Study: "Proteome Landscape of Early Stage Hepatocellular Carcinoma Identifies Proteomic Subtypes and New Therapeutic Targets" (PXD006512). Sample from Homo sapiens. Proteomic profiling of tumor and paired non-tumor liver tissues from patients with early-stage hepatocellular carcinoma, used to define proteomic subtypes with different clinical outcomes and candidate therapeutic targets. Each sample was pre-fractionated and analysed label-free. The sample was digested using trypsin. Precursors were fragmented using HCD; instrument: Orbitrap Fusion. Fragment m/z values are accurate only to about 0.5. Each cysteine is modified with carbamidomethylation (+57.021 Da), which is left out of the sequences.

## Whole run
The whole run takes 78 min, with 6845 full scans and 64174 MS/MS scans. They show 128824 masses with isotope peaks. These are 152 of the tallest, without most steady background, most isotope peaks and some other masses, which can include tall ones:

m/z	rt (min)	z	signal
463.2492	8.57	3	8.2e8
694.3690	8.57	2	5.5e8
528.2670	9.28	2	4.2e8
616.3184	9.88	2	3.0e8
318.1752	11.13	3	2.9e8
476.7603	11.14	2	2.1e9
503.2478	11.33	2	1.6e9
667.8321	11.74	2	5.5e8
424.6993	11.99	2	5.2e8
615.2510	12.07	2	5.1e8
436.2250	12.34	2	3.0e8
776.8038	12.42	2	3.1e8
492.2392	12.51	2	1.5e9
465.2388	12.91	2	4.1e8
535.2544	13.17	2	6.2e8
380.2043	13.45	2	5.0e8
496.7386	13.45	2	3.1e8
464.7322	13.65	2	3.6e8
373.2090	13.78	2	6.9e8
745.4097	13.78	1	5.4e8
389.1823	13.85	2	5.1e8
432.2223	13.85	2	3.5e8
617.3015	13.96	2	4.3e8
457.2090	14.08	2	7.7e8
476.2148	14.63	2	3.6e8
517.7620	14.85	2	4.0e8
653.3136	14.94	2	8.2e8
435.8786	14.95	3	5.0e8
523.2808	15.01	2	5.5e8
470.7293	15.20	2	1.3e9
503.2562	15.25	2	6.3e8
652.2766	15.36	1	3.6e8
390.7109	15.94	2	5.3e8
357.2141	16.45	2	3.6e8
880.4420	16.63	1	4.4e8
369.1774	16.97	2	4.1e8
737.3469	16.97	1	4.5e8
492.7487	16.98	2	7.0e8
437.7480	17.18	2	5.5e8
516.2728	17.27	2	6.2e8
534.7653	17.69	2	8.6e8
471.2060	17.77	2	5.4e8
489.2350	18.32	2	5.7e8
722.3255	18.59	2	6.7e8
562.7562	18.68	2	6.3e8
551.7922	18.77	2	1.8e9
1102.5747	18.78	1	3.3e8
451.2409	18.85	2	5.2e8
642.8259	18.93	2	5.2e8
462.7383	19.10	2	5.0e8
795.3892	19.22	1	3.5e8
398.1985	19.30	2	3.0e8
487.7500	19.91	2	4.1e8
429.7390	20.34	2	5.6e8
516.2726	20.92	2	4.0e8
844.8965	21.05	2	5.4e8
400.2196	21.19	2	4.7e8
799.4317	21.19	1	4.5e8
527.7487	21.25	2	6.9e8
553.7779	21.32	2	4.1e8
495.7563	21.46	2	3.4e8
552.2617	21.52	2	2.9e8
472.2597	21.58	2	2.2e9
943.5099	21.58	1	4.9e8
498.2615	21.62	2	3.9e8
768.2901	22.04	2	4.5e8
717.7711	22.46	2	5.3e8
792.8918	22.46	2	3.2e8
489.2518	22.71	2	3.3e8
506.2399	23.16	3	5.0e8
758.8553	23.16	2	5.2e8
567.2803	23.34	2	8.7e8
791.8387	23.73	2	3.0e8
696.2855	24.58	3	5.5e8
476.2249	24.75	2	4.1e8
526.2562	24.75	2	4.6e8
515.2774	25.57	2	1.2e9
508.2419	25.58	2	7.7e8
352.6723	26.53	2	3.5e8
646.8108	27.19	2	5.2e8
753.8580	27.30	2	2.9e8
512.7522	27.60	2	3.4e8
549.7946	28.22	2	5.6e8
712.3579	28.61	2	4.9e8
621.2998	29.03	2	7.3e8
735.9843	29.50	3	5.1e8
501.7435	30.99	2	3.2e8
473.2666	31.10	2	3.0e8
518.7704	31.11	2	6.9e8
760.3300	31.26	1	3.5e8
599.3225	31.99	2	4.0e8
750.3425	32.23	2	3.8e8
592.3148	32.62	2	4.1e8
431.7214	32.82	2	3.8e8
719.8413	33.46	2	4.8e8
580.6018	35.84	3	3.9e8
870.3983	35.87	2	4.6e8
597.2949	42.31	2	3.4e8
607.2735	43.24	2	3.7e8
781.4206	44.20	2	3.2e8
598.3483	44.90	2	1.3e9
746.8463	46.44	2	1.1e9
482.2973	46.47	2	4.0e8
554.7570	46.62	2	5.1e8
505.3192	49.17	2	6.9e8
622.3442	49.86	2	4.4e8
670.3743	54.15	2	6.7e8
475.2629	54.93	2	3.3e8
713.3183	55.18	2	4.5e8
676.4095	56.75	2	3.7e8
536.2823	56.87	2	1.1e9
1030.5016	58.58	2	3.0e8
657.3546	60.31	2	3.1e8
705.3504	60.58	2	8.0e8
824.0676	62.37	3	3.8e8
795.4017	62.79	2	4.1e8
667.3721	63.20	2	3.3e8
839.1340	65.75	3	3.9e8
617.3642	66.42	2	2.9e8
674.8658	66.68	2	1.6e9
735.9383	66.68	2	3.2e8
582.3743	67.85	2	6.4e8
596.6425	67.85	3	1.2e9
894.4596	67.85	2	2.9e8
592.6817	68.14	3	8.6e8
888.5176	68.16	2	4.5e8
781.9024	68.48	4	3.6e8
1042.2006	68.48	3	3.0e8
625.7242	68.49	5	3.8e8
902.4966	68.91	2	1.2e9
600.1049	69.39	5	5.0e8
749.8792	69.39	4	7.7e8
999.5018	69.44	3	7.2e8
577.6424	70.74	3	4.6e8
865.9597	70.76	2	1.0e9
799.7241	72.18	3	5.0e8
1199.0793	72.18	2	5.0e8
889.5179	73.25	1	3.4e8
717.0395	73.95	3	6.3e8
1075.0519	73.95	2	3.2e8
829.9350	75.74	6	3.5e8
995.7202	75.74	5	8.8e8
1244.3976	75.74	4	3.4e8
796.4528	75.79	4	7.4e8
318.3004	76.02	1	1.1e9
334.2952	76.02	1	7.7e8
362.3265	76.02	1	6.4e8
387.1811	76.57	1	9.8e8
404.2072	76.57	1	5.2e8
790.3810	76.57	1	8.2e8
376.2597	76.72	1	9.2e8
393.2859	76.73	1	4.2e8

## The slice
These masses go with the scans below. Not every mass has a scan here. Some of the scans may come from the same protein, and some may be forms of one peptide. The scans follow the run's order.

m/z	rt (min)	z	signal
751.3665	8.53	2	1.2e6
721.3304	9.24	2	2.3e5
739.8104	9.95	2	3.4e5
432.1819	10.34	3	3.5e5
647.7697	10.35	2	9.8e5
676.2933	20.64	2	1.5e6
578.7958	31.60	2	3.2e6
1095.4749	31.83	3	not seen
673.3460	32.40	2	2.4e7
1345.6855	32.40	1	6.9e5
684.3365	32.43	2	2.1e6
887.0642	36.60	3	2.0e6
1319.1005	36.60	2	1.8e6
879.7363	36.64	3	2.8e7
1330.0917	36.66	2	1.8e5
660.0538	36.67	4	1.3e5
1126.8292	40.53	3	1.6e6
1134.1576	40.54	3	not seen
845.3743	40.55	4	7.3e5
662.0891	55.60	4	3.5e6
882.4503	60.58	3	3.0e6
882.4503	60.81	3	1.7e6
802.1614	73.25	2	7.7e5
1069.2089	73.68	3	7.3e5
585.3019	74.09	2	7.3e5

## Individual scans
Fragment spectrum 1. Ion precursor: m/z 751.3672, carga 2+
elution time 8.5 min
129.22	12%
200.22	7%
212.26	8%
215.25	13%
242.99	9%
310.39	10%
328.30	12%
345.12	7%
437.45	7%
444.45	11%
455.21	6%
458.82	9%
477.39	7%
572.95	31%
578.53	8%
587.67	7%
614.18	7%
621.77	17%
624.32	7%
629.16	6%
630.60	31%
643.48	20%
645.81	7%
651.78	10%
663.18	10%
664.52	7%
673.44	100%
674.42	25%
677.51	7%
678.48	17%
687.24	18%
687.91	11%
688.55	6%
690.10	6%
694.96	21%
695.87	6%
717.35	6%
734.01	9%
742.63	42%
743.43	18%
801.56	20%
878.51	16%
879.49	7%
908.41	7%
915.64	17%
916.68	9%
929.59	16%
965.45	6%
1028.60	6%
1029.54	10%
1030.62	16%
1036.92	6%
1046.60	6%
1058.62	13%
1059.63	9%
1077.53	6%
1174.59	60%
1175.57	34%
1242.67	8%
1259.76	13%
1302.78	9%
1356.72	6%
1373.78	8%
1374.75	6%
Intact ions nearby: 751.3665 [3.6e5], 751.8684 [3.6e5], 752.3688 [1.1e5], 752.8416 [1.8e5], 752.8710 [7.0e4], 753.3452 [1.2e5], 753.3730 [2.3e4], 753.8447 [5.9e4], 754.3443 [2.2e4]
Suggested sequence: not identified

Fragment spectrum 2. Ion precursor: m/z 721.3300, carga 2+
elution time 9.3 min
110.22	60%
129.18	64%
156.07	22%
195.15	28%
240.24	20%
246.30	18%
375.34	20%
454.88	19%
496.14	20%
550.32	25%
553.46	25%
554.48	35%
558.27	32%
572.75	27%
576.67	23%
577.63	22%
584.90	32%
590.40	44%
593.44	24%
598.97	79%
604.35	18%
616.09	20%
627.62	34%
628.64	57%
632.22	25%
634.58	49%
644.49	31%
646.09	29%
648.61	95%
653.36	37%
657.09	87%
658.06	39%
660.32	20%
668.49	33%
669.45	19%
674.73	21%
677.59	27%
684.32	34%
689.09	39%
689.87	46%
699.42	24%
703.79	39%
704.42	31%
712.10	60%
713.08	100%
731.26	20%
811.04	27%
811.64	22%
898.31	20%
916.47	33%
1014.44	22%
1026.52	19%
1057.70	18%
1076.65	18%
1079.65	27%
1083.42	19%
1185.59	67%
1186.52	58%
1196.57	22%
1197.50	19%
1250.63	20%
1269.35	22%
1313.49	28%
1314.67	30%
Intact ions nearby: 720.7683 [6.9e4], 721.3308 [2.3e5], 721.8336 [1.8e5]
Suggested sequence: KQCVDHYNEVK with a sodium ion in place of a proton (+21.982 Da) (unlocalised), highly likely, 90%
From: NADH dehydrogenase [ubiquinone] 1 alpha subcomplex subunit 10, mitochondrial (NDUFA10, O95299)
Peak identities: 110.22 Imm-H, 129.18 y1-H2O, 240.24 b2-NH3, 246.30 y2, 375.34 y3, 454.88 y7-H2O²⁺, 593.44 y9²⁺, 598.97 b9²⁺, 653.36 b5, 712.10 parent-H2O²⁺, 1185.59 y9, 1186.52 y9 isotope, 1196.57 b9, 1197.50 b9 isotope, 1313.49 y10

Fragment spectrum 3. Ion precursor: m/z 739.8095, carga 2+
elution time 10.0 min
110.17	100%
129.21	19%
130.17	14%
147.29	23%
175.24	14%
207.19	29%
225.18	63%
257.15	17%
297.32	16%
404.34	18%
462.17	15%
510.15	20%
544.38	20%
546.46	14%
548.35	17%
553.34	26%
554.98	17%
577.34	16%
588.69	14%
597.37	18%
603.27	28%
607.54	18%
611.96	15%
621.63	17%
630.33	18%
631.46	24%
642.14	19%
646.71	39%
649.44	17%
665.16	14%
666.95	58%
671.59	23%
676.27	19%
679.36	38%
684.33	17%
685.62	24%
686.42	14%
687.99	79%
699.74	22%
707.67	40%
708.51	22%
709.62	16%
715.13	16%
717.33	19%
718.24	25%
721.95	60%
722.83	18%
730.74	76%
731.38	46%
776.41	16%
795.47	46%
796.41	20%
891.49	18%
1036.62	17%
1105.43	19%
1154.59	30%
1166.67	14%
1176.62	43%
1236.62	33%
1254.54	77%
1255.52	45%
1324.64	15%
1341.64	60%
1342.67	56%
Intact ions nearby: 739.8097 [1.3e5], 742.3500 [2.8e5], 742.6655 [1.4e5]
Suggested sequence: none found

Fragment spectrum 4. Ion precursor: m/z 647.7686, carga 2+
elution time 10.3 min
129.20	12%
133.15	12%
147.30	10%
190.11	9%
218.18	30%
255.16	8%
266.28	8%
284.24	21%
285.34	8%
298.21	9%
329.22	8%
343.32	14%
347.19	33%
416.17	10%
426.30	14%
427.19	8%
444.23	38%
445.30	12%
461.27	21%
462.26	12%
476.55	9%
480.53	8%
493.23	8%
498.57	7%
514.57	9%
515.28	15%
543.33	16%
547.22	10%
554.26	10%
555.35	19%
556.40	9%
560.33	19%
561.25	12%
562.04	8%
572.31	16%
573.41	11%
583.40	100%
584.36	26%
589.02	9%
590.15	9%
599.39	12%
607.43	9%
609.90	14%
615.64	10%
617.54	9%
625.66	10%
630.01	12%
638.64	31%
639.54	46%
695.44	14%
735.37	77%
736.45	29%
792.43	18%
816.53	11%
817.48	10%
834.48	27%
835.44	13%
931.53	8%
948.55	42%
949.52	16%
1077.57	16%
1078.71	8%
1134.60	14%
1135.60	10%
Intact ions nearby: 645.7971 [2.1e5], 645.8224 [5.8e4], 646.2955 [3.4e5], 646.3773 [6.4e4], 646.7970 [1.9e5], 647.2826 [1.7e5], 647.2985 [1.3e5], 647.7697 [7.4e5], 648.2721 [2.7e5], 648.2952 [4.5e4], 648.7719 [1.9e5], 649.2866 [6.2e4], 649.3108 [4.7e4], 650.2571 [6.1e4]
Suggested sequence: CGENVYQCHK, almost certain, 99%
From: E3 ubiquitin-protein ligase UBR4 (UBR4, Q5T4S7)
Peak identities: 129.20 y1-H2O, 133.15 a1, 147.30 y1, 190.11 a2, 218.18 b2, 266.28 y2-H2O, 284.24 y2, 329.22 b3-H2O, 347.19 b3, 426.30 y3-H2O, 444.23 y3 or b4-NH3, 461.27 b4, 543.33 b5-NH3, 554.26 y4-H2O, 555.35 y4-NH3, 556.40 y4-NH3 isotope, 560.33 b5, 572.31 y4, 638.64 parent-H2O²⁺, 735.37 y5, 736.45 y5 isotope, 834.48 y6, 835.44 y6 isotope, 931.53 y7-NH3, 948.55 y7, 949.52 y7 isotope, 1077.57 y8, 1078.71 y8 isotope, 1134.60 y9, 1135.60 y9 isotope

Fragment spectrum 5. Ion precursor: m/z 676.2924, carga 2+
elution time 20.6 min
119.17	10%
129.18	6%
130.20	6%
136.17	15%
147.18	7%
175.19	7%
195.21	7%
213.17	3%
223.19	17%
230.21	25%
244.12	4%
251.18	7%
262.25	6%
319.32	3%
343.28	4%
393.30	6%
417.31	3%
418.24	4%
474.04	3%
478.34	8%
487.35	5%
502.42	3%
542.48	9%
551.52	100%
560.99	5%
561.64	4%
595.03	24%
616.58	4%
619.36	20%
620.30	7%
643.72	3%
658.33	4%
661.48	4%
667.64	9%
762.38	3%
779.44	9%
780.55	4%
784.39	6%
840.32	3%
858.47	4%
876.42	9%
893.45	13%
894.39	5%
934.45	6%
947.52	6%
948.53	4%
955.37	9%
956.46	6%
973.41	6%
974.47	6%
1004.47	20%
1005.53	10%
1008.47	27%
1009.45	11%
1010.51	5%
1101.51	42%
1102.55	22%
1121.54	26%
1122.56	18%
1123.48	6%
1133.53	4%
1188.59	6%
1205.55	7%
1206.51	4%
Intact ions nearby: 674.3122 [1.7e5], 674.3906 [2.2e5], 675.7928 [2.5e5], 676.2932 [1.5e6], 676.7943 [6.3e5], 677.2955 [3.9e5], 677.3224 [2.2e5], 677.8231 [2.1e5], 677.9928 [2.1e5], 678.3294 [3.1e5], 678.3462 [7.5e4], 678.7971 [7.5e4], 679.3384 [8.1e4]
Suggested sequence: YSPGYNTEVGDK with a sodium ion in place of a proton (+21.982 Da); the site is not settled, highly likely, 90%
From: NADH dehydrogenase [ubiquinone] 1 alpha subcomplex subunit 10, mitochondrial (NDUFA10, O95299)
Peak identities: 129.18 y1-H2O, 130.20 y1-NH3, 147.18 y1, 223.19 a2, 244.12 y2-H2O, 251.18 b2, 262.25 y2, 319.32 y3, 418.24 y4, 542.48 y10-H2O²⁺, 551.52 y10²⁺, 595.03 y11²⁺, 667.64 parent-H2O²⁺, 784.39 y7, 934.45 b8, 947.52 y8, 948.53 y8 isotope, 1004.47 y9, 1005.53 y9 isotope, 1101.51 y10, 1102.55 y10 isotope, 1205.55 b11, 1206.51 b11 isotope

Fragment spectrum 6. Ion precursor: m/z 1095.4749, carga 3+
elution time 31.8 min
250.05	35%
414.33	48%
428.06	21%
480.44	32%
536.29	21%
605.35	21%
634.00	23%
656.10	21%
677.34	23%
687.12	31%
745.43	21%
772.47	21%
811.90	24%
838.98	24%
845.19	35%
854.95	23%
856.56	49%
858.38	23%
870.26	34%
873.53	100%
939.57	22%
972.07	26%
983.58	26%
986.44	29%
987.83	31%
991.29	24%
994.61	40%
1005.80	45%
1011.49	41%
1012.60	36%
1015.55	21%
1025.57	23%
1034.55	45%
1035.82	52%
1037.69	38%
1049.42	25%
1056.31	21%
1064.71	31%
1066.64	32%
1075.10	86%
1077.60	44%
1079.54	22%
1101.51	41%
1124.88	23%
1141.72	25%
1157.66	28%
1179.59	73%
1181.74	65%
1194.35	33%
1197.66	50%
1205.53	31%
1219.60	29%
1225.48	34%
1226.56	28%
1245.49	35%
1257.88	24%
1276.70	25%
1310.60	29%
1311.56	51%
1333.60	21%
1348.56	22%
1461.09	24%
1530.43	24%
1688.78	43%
Suggested sequence: NYSDLDQSNVTEETPEGEEHHPVADTENK, highly likely, 90%
From: SERPINE1 mRNA-binding protein 1 (SERBP1, Q8NC51)
Peak identities: 480.44 b4, 677.34 y6, 845.19 y15²⁺, 870.26 b23³⁺, 873.53 y8, 1015.55 y18-H2O²⁺, 1037.69 b9, 1075.10 y19²⁺, 1124.88 y20²⁺, 1181.74 y21²⁺, 1197.66 b21-H2O²⁺, 1219.60 b11-H2O, 1225.48 y22²⁺, 1276.70 y11, 1348.56 b12-H2O, 1461.09 y26²⁺, 1688.78 y15

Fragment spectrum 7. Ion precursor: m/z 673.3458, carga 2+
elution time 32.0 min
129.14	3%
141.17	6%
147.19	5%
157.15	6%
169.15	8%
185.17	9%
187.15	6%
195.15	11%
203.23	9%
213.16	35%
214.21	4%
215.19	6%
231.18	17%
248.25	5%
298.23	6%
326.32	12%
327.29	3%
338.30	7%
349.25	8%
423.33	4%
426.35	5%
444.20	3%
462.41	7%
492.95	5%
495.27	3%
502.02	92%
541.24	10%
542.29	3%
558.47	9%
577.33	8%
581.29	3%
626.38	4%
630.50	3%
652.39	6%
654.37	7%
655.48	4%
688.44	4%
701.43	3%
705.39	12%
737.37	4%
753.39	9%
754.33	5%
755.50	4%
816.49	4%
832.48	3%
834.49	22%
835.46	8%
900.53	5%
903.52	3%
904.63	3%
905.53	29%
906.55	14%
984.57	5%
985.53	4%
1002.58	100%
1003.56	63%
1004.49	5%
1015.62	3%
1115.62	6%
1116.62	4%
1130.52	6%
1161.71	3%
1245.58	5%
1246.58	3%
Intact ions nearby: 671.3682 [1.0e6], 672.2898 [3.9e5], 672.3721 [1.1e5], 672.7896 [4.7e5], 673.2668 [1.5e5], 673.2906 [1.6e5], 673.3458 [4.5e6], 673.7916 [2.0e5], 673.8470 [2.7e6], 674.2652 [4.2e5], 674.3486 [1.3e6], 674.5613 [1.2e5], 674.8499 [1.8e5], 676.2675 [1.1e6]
Suggested sequence: ETLPAEQDLTTK, almost certain, 99%
From: Proteasome subunit alpha type-1 (PSMA1, P25786)
Peak identities: 129.14 y1-H2O, 147.19 y1, 203.23 a2, 213.16 b2-H2O, 231.18 b2, 248.25 y2, 326.32 b3-H2O, 349.25 y3, 423.33 b4-H2O, 462.41 y4, 502.02 y9²⁺, 558.47 y10²⁺, 577.33 y5, 688.44 y6-NH3, 705.39 y6, 816.49 y7-H2O, 834.49 y7, 835.46 y7 isotope, 905.53 y8, 906.55 y8 isotope, 984.57 y9-H2O, 1002.58 y9, 1003.56 y9 isotope, 1115.62 y10, 1116.62 y10 isotope

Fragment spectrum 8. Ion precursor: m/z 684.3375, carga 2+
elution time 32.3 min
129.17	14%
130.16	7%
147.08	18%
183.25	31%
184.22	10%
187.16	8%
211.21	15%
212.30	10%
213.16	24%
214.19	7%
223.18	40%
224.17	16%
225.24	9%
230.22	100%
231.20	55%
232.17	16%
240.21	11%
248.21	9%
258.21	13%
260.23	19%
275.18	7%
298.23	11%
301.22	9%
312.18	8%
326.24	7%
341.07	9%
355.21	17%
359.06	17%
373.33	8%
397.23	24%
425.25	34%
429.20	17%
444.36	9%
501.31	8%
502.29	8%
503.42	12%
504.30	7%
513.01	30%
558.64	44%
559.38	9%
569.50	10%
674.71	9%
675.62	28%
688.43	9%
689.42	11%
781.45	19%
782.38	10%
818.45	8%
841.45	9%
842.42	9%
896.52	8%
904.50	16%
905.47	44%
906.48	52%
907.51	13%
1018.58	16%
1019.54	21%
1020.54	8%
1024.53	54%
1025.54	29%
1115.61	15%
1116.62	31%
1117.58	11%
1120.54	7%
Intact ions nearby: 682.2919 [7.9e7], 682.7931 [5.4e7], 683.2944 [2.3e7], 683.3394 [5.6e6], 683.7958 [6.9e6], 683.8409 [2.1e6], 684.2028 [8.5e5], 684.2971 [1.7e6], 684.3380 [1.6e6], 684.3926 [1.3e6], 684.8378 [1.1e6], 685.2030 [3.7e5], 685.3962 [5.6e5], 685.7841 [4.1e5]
Compared with scan 7, the neutral mass is about 21.98 Da heavier. Recurring here: scan 7's y1 and y2. Moved by the same mass, divided by the ion's charge: scan 7's y9 to 1024.53, y9²⁺ to 513.01, y10²⁺ to 569.50.
Suggested sequence: ETLPAEQDLTTK, carrying a sodium ion in place of a proton (+21.982 Da) at an undetermined site, highly likely, 90%
From: Proteasome subunit alpha type-1 (PSMA1, P25786)
Peak identities: 129.17 y1-H2O, 147.08 y1, 213.16 b2-H2O, 230.22 y2-H2O, 248.21 y2, 326.24 b3-H2O, 444.36 y4-H2O, 513.01 y9²⁺, 569.50 y10²⁺, 675.62 parent-H2O²⁺, 906.48 b8, 907.51 b8 isotope, 1019.54 b9, 1020.54 b9 isotope, 1024.53 y9, 1025.54 y9 isotope, 1120.54 b10

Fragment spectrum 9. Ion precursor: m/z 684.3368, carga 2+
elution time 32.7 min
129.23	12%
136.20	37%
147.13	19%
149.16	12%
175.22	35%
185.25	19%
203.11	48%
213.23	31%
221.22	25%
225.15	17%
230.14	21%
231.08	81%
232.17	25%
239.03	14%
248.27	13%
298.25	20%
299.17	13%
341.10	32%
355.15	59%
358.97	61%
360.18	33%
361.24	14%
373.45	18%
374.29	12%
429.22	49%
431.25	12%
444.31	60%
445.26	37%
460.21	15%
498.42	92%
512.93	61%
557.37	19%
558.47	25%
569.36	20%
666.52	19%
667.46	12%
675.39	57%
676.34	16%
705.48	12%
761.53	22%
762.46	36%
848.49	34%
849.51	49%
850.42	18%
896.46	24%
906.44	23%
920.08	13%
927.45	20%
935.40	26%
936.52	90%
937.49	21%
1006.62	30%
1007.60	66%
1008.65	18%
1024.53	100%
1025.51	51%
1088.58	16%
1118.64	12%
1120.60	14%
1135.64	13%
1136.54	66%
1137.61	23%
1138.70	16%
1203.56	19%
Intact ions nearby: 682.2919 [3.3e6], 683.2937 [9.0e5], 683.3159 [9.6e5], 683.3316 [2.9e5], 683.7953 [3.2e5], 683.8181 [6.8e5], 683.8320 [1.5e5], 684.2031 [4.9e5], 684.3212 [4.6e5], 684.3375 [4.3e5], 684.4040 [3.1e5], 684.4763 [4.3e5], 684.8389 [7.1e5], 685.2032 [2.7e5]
The same precursor as scan 8 and at about the same time. A modification may sit on another residue here, which would move the fragments between the two sites. The peaks in common include scan 8's b8, b10, y1, y2, y9, y9²⁺ and y10²⁺.
Suggested sequence: ETLPAEQDLTTK with a sodium ion in place of a proton (+21.982 Da); the site is not settled, highly likely, 90%
From: Proteasome subunit alpha type-1 (PSMA1, P25786)
Peak identities: 129.23 y1-H2O, 147.13 y1, 203.11 a2, 213.23 b2-H2O, 230.14 y2-H2O, 231.08 b2, 248.27 y2, 512.93 y9²⁺, 569.36 y10²⁺, 675.39 parent-H2O²⁺, 705.48 y6, 906.44 b8, 927.45 y8, 1024.53 y9, 1025.51 y9 isotope, 1120.60 b10, 1203.56 b11-H2O

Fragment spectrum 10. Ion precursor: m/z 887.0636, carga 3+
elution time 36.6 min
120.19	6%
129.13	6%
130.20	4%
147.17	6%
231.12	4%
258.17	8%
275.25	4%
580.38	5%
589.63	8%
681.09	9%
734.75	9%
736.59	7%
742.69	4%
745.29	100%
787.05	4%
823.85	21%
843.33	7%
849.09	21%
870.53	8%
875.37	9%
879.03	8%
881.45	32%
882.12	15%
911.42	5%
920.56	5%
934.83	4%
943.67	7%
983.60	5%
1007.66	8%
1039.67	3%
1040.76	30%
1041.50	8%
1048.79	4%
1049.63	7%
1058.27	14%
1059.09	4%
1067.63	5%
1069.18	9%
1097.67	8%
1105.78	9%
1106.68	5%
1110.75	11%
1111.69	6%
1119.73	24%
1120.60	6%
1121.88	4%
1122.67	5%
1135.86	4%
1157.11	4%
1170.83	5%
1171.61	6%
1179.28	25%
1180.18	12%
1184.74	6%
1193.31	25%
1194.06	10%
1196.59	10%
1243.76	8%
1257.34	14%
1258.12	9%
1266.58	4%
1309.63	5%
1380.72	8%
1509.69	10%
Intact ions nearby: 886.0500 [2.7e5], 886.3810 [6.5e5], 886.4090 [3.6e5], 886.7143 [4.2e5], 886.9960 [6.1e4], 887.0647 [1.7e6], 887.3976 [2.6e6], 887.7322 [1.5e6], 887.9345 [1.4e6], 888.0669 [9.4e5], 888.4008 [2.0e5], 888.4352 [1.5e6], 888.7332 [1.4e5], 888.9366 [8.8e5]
Suggested sequence: DGEDQTQDTELVETRPAGDGTFQK with a sodium ion in place of a proton (+21.982 Da) (unlocalised), highly likely, 90%
From: HLA class I histocompatibility antigen, A alpha chain (HLA-A, P04439) (or a close relative)
Peak identities: 120.19 Imm-F, 129.13 y1-H2O, 147.17 y1, 258.17 y2-NH3, 275.25 y2, 580.38 y5, 589.63 y11²⁺, 849.09 y23³⁺, 870.53 b15²⁺, 875.37 y16²⁺, 881.45 parent-H2O³⁺, 911.42 b8, 920.56 y9, 943.67 y17²⁺, 1007.66 y18²⁺, 1040.76 b19²⁺, 1058.27 y19²⁺, 1069.18 b20²⁺, 1110.75 b21-H2O²⁺, 1119.73 b21²⁺, 1121.88 y20²⁺, 1179.28 y21²⁺, 1193.31 b22²⁺, 1257.34 b23²⁺

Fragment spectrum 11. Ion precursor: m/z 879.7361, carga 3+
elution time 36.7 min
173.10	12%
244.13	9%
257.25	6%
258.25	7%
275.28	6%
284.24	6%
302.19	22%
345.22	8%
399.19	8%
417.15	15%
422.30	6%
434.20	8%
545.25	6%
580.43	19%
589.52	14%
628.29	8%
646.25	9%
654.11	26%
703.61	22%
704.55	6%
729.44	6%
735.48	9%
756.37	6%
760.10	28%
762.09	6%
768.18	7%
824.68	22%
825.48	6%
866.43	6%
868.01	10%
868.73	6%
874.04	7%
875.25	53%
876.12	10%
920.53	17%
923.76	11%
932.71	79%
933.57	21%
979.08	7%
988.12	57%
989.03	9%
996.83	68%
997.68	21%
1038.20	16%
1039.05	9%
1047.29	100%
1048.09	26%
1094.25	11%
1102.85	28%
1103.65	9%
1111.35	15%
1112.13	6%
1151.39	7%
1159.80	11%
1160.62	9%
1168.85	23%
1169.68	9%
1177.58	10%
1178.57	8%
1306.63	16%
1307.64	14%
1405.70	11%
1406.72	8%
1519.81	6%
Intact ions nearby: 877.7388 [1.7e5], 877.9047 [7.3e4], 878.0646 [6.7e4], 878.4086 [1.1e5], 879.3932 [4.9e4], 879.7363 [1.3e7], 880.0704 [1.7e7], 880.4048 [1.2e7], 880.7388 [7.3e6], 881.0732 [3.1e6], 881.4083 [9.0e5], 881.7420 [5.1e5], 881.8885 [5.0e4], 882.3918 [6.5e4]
Compared with scan 10, the neutral mass is about 21.98 Da lighter. The peaks in common include that scan's y2, y5, y9, y11²⁺ and y16²⁺. Shifted by that mass, divided by the ion's charge: scan 10's y17²⁺ to 932.71, y18²⁺ to 996.83, y19²⁺ to 1047.29, y20²⁺ to 1111.35.
Suggested sequence: DGEDQTQDTELVETRPAGDGTFQK, almost certain, 99%
From: HLA class I histocompatibility antigen, A alpha chain (HLA-A, P04439) (or a close relative)
Peak identities: 173.10 b2, 257.25 y2-H2O, 258.25 y2-NH3, 275.28 y2, 284.24 b3-H2O, 302.19 b3, 399.19 b4-H2O, 417.15 b4, 422.30 y3, 545.25 b5, 580.43 y5, 589.52 y11²⁺, 628.29 b6-H2O, 646.25 b6, 654.11 y12²⁺, 703.61 y13²⁺, 756.37 b7-H2O, 760.10 y14²⁺, 824.68 y15²⁺, 874.04 parent-H2O³⁺, 875.25 y16²⁺, 920.53 y9, 932.71 y17²⁺, 996.83 y18²⁺, 1038.20 y19-H2O²⁺, 1047.29 y19²⁺, 1111.35 y20²⁺, 1159.80 y21-H2O²⁺, 1168.85 y21²⁺, 1177.58 y11, 1178.57 y11 isotope, 1306.63 y12, 1307.64 y12 isotope, 1405.70 y13, 1406.72 y13 isotope

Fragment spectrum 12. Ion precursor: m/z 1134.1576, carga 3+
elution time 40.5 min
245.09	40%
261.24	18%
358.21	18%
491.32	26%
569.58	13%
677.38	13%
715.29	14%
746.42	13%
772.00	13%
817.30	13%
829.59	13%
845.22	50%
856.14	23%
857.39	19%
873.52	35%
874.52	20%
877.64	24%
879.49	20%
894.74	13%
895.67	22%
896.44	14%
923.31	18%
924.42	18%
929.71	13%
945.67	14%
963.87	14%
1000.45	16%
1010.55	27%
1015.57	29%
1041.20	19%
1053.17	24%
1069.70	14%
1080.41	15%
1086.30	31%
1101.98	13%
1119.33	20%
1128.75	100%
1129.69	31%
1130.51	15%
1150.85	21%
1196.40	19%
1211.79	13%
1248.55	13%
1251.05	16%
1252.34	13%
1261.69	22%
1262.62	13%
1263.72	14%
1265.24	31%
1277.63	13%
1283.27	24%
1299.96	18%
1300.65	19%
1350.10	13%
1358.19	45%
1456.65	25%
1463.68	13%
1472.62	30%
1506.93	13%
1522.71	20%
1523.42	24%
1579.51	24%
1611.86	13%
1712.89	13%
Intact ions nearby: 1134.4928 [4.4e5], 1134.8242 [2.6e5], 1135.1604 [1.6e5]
Suggested sequence: DELTDLDQSNVTEETPEGEEHHPVADTENK plus a sodium ion in place of a proton (+21.982 Da), site not determined, about even, 40%
From: a variant or close relative of SERPINE1 mRNA-binding protein 1 (SERBP1, Q8NC51), if the peptide is right
Peak identities: 245.09 b2, 261.24 y2, 358.21 b3, 491.32 y4, 677.38 y6, 817.30 y22³⁺, 845.22 y15²⁺, 873.52 y8, 874.52 y8 isotope, 895.67 y16²⁺, 924.42 a8, 1010.55 y9, 1015.57 y18-H2O²⁺ or y27³⁺, 1053.17 y28³⁺, 1196.40 b21²⁺, 1611.86 b14, 1712.89 b15

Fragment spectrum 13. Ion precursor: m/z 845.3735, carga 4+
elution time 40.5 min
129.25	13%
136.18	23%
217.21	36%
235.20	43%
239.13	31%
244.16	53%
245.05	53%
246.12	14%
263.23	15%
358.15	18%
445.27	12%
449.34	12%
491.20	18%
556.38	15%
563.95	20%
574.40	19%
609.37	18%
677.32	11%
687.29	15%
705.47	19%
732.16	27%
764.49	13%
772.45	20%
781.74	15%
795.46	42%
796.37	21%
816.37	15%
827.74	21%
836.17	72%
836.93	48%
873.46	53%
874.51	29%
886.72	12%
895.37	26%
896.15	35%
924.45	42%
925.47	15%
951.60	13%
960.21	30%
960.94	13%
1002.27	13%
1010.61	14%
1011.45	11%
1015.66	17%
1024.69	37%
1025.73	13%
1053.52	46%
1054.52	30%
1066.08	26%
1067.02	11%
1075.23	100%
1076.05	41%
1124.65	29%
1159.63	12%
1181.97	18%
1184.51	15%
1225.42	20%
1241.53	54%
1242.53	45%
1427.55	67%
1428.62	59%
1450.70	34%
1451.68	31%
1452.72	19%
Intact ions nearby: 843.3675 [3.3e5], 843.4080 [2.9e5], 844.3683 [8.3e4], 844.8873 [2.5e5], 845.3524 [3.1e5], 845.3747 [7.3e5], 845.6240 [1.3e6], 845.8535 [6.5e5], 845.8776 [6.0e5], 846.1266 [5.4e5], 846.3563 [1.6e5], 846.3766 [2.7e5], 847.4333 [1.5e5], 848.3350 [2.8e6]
Suggested sequence: DELTDLDQSNVTEETPEGEEHHPVADTENK, almost certain, 99%
From: a variant or close relative of SERPINE1 mRNA-binding protein 1 (SERBP1, Q8NC51)
Peak identities: 129.25 y1-H2O, 217.21 a2, 358.15 b3, 491.20 y4, 563.95 y15³⁺, 574.40 b5 or y10²⁺, 677.32 y6, 687.29 b6, 732.16 y13²⁺, 836.17 b22³⁺ or y15-H2O²⁺, 873.46 y8, 874.51 y8 isotope, 895.37 y16²⁺, 960.21 y17²⁺, 1010.61 y9, 1011.45 y9 isotope, 1015.66 y18-H2O²⁺, 1024.69 y18²⁺, 1066.08 y19-H2O²⁺, 1075.23 y19²⁺, 1124.65 y20²⁺, 1181.97 y21²⁺, 1225.42 y22²⁺

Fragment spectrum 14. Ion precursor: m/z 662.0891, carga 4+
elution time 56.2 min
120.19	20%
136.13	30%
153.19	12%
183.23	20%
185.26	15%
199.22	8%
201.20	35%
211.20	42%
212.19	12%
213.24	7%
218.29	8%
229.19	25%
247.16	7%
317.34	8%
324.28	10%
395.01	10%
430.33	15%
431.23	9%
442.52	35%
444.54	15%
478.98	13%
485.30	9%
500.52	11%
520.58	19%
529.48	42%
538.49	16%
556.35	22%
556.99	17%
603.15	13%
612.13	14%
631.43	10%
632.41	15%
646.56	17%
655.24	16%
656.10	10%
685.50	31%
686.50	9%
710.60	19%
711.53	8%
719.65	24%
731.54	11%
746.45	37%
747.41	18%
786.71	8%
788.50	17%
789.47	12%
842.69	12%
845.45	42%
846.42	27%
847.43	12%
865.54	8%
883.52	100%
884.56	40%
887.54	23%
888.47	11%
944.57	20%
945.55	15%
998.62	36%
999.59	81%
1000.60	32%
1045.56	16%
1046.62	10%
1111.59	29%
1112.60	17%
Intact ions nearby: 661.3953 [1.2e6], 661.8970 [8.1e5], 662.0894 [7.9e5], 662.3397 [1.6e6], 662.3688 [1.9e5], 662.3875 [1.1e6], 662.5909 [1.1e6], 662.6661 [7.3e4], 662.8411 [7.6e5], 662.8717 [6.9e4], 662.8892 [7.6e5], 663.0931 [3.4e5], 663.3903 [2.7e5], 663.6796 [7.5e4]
Suggested sequence: PIHHFVGVSTFSQYTVVDENAVAK, highly likely, 90%
From: Alcohol dehydrogenase 1C (ADH1C, P00326)
Peak identities: 120.19 Imm-F, 136.13 Imm-Y, 183.23 a2, 201.20 y2-NH3, 211.20 b2, 218.29 y2, 317.34 y3, 395.01 b7²⁺, 444.54 b8²⁺, 485.30 b4, 538.49 b10²⁺, 612.13 b11²⁺, 631.43 y6, 632.41 b5, 646.56 b12-H2O²⁺, 655.24 b12²⁺, 710.60 b13-H2O²⁺, 719.65 b13²⁺, 731.54 b6, 746.45 y7, 747.41 y7 isotope, 788.50 b7, 842.69 b15-H2O²⁺, 845.45 y8, 846.42 y8 isotope, 887.54 b8, 888.47 b8 isotope, 944.57 y9, 945.55 y9 isotope, 1045.56 y10, 1046.62 y10 isotope

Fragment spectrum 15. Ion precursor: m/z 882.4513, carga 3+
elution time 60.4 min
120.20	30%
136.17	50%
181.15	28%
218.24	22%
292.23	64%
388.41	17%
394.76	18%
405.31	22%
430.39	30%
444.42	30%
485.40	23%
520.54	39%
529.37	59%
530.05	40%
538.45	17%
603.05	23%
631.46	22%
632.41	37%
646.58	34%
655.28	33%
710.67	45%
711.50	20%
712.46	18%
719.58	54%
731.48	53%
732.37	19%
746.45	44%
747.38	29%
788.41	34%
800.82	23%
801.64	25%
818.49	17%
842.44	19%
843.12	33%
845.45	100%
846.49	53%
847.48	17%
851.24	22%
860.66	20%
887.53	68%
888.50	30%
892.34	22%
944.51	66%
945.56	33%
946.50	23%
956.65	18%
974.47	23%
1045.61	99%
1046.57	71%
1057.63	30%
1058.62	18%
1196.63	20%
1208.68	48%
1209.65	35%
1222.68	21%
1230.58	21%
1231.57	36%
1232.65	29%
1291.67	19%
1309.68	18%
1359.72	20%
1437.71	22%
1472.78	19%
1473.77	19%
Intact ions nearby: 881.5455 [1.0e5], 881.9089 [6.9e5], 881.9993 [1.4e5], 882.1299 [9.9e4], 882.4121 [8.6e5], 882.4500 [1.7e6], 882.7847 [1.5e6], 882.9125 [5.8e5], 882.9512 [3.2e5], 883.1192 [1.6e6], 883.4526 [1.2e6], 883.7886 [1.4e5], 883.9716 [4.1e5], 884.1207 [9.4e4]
Same neutral mass as scan 14, at another charge, but 4 min later. The peaks in common include that scan's b12²⁺, b13²⁺, y2, y6, y7, y8, y9 and y10.
Suggested sequence: PIHHFVGVSTFSQYTVVDENAVAK, highly likely, 90%
From: Alcohol dehydrogenase 1C (ADH1C, P00326)
Peak identities: 120.20 Imm-F, 136.17 Imm-Y, 218.24 y2, 388.41 y4, 394.76 b7²⁺, 444.42 b8²⁺, 485.40 b4, 538.45 b10²⁺, 631.46 y6, 632.41 b5, 646.58 b12-H2O²⁺, 655.28 b12²⁺, 719.58 b13²⁺, 731.48 b6, 732.37 b6 isotope, 746.45 y7, 788.41 b7, 800.82 b14²⁺, 842.44 b15-H2O²⁺, 845.45 y8, 846.49 y8 isotope, 887.53 b8, 888.50 b8 isotope, 944.51 y9, 945.56 y9 isotope, 956.65 b9-H2O, 974.47 b9, 1045.61 y10, 1046.57 y10 isotope, 1057.63 b10-H2O, 1058.62 b10-H2O isotope, 1208.68 y11, 1209.65 y11 isotope, 1222.68 b11, 1291.67 b12-H2O, 1309.68 b12, 1437.71 b13

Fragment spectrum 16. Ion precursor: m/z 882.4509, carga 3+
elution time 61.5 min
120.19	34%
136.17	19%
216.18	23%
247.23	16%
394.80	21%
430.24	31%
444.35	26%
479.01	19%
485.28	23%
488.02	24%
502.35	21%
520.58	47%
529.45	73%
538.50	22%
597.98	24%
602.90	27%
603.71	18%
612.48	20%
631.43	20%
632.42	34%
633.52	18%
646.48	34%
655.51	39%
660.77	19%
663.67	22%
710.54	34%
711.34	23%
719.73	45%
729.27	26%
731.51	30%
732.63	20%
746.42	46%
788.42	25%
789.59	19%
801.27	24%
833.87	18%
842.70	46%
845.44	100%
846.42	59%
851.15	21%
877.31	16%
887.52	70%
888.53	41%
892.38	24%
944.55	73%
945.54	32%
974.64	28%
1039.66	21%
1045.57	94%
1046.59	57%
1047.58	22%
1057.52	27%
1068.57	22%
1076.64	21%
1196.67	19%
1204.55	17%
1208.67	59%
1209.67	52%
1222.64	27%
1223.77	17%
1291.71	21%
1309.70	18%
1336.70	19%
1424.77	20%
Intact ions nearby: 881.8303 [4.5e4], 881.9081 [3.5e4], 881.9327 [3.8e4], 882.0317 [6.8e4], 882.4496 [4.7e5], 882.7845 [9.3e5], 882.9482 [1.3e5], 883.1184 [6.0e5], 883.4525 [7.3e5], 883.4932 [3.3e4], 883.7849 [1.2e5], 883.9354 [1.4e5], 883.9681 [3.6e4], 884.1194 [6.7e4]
Same precursor as scan 15. Shared peaks include scan 15's b13²⁺, b14²⁺, y6, y7, y8, y9, y10 and y11.
Suggested sequence: PIHHFVGVSTFSQYTVVDENAVAK, highly likely, 90%
From: Alcohol dehydrogenase 1C (ADH1C, P00326)
Peak identities: 120.19 Imm-F, 136.17 Imm-Y, 394.80 b7²⁺, 444.35 b8²⁺, 485.28 b4, 488.02 b9²⁺, 502.35 y5, 538.50 b10²⁺, 631.43 y6, 632.42 b5, 633.52 b5 isotope, 646.48 b12-H2O²⁺, 655.51 b12²⁺, 710.54 b13-H2O²⁺, 719.73 b13²⁺, 731.51 b6, 746.42 y7, 788.42 b7, 801.27 b14²⁺, 833.87 b23³⁺, 842.70 b15-H2O²⁺, 845.44 y8, 846.42 y8 isotope, 887.52 b8, 888.53 b8 isotope, 944.55 y9, 945.54 y9 isotope, 974.64 b9, 1045.57 y10, 1046.59 y10 isotope, 1057.52 b10-H2O, 1208.67 y11, 1209.67 y11 isotope, 1222.64 b11, 1223.77 b11 isotope, 1291.71 b12-H2O, 1309.70 b12, 1336.70 y12

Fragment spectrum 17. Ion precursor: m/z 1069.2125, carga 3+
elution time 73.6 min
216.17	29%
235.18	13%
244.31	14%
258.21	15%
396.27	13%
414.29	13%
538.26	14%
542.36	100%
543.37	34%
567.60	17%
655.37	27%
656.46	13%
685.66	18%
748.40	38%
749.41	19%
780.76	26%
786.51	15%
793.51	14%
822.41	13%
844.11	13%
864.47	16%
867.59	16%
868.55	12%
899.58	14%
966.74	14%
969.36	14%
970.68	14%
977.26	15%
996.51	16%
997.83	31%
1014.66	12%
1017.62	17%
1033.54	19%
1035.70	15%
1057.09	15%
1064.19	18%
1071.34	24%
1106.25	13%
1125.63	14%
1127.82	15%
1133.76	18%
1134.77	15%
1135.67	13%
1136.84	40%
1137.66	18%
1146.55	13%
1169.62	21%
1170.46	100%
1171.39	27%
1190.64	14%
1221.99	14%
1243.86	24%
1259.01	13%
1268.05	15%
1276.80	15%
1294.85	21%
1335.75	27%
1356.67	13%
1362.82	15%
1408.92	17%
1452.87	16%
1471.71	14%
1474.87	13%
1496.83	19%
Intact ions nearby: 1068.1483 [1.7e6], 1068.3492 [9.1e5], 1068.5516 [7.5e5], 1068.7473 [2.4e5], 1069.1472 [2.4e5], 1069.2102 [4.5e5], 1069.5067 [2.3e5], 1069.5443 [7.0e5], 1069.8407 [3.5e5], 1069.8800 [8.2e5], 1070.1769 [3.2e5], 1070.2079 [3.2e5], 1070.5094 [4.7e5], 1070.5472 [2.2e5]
Suggested sequence: SQSSN[Deamidated]DTFPTAMHIAAAIEVHEVLLPGLQK, more likely than not, 65%; or SQSSNDTFPTAMHIAAAIEVHEVLLPGLQ[Deamidated]K, less likely, 5%
From: Fumarate hydratase, mitochondrial (FH, P07954), if the peptide is right
Peak identities for the first candidate: 216.17 b2, 258.21 y2-NH3, 542.36 y5, 543.37 y5 isotope, 567.60 y10²⁺, 655.37 y6, 656.46 y6 isotope, 786.51 b15-H2O²⁺, 867.59 y8, 997.83 y28³⁺, 1133.76 y10, 1134.77 y10 isotope, 1169.62 y22²⁺, 1170.46 b22²⁺, 1408.92 y26²⁺, 1474.87 y13

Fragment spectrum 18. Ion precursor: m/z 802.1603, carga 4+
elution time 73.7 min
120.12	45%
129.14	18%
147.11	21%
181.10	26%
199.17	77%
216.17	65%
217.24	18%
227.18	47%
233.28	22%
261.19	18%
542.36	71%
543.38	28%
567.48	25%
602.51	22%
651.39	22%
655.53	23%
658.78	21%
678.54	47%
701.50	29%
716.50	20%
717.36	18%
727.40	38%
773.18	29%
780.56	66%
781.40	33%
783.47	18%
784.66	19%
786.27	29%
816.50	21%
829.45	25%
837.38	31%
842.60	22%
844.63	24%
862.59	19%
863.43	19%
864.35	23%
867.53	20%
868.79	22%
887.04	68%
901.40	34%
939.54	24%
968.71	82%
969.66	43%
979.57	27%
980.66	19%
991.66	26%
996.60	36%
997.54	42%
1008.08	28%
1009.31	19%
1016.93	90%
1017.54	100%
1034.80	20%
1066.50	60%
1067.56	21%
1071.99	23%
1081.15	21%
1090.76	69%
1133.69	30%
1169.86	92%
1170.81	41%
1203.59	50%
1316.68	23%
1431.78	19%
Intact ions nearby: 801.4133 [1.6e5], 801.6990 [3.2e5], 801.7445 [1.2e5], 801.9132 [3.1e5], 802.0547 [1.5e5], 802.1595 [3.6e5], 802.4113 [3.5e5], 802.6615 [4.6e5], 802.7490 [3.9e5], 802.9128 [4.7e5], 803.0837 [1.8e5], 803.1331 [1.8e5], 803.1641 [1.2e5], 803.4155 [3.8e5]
Suggested sequence: SQSSN[Deamidated]DTFPTAMHIAAAIEVHEVLLPGLQK, more likely than not, 80%
From: Fumarate hydratase, mitochondrial (FH, P07954), if the peptide is right
Peak identities: 120.12 Imm-F, 129.14 y1-H2O, 147.11 y1, 216.17 b2, 542.36 y5, 543.38 y5 isotope, 567.48 y10²⁺, 655.53 y6, 780.56 b22³⁺ or y22³⁺, 829.45 y23³⁺, 844.63 y16²⁺, 867.53 y8, 901.40 y17²⁺ or y25³⁺, 939.54 y26³⁺, 968.71 y27³⁺, 979.57 y9-NH3, 980.66 y9-NH3 isotope, 996.60 y9, 997.54 y28³⁺, 1066.50 b10, 1067.56 b10 isotope, 1133.69 y10, 1169.86 y22²⁺

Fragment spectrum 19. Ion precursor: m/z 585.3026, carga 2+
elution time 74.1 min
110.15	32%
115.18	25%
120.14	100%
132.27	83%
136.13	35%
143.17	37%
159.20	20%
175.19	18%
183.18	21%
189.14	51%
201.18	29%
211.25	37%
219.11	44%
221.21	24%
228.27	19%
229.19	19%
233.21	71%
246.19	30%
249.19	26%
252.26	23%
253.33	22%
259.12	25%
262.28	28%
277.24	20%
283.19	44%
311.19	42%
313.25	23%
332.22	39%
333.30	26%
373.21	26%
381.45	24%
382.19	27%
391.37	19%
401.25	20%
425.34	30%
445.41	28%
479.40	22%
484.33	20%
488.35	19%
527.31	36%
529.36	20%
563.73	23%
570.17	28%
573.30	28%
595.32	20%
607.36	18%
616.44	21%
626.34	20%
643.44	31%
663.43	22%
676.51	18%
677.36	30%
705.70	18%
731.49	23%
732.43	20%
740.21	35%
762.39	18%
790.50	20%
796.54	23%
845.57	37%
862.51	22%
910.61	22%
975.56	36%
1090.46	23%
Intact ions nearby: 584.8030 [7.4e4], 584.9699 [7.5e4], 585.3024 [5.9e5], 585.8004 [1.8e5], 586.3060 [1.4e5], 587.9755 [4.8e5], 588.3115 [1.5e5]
Suggested sequence: FYAFNPLAGGL, almost certain, 99%
From: Aldo-keto reductase family 7 member A3 (AKR7A3, O95154)
Peak identities: 132.27 y1, 136.13 Imm-Y, 189.14 y2, 229.19 y3-NH3, 246.19 y3, 283.19 a2, 311.19 b2, 382.19 b3, 527.31 y6, 529.36 b4, 626.34 b5-NH3, 643.44 b5

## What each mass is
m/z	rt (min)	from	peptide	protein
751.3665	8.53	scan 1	unassigned	-
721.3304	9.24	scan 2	KQCVDHYNEVK + a sodium ion in place of a proton (+21.982 Da) (site open)	NDUFA10
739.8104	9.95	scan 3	unassigned	-
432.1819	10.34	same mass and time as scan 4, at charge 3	CGENVYQCHK	UBR4
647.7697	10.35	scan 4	CGENVYQCHK	UBR4
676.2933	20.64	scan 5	YSPGYNTEVGDK with a sodium ion in place of a proton (+21.982 Da) (unlocalised)	NDUFA10
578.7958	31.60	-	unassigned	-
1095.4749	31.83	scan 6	NYSDLDQSNVTEETPEGEEHHPVADTENK	SERBP1
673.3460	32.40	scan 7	ETLPAEQDLTTK	PSMA1
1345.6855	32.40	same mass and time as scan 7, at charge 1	ETLPAEQDLTTK	PSMA1
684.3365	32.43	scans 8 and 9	ETLPAEQDLTTK with a sodium ion in place of a proton (+21.982 Da); the site is not settled	PSMA1
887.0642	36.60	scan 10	DGEDQTQDTELVETRPAGDGTFQK, carrying a sodium ion in place of a proton (+21.982 Da) at an undetermined site	HLA-A (or a close relative)
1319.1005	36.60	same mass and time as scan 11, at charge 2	DGEDQTQDTELVETRPAGDGTFQK	HLA-A (or a close relative)
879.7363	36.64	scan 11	DGEDQTQDTELVETRPAGDGTFQK	HLA-A (or a close relative)
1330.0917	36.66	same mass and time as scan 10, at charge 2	DGEDQTQDTELVETRPAGDGTFQK + a sodium ion in place of a proton (+21.982 Da) (site open)	HLA-A (or a close relative)
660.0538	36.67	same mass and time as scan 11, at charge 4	DGEDQTQDTELVETRPAGDGTFQK	HLA-A (or a close relative)
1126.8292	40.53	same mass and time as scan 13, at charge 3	DELTDLDQSNVTEETPEGEEHHPVADTENK	a variant or close relative of SERBP1
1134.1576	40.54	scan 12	DELTDLDQSNVTEETPEGEEHHPVADTENK and a sodium ion in place of a proton (+21.982 Da), position not fixed by the fragments (only a guess)	a variant or close relative of SERBP1, if the peptide is right
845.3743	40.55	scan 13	DELTDLDQSNVTEETPEGEEHHPVADTENK	a variant or close relative of SERBP1
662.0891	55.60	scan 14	PIHHFVGVSTFSQYTVVDENAVAK	ADH1C
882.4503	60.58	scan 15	PIHHFVGVSTFSQYTVVDENAVAK	ADH1C
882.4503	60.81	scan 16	PIHHFVGVSTFSQYTVVDENAVAK	ADH1C
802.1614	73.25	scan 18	SQSSN[Deamidated]DTFPTAMHIAAAIEVHEVLLPGLQK (uncertain)	FH, if the peptide is right
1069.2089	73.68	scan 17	SQSSN[Deamidated]DTFPTAMHIAAAIEVHEVLLPGLQK (uncertain)	FH, if the peptide is right
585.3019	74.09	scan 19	FYAFNPLAGGL	AKR7A3

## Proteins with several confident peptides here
- Scans 2 and 5: 2 peptides of NADH dehydrogenase [ubiquinone] 1 alpha subcomplex subunit 10, mitochondrial (NDUFA10, O95299). These scans cover residues 181-191 and 339-350 of its 355 residues.
- Scans 6 and 13: 2 peptides of SERPINE1 mRNA-binding protein 1 (SERBP1, Q8NC51) or of its close relatives. Scan 12 may belong here too.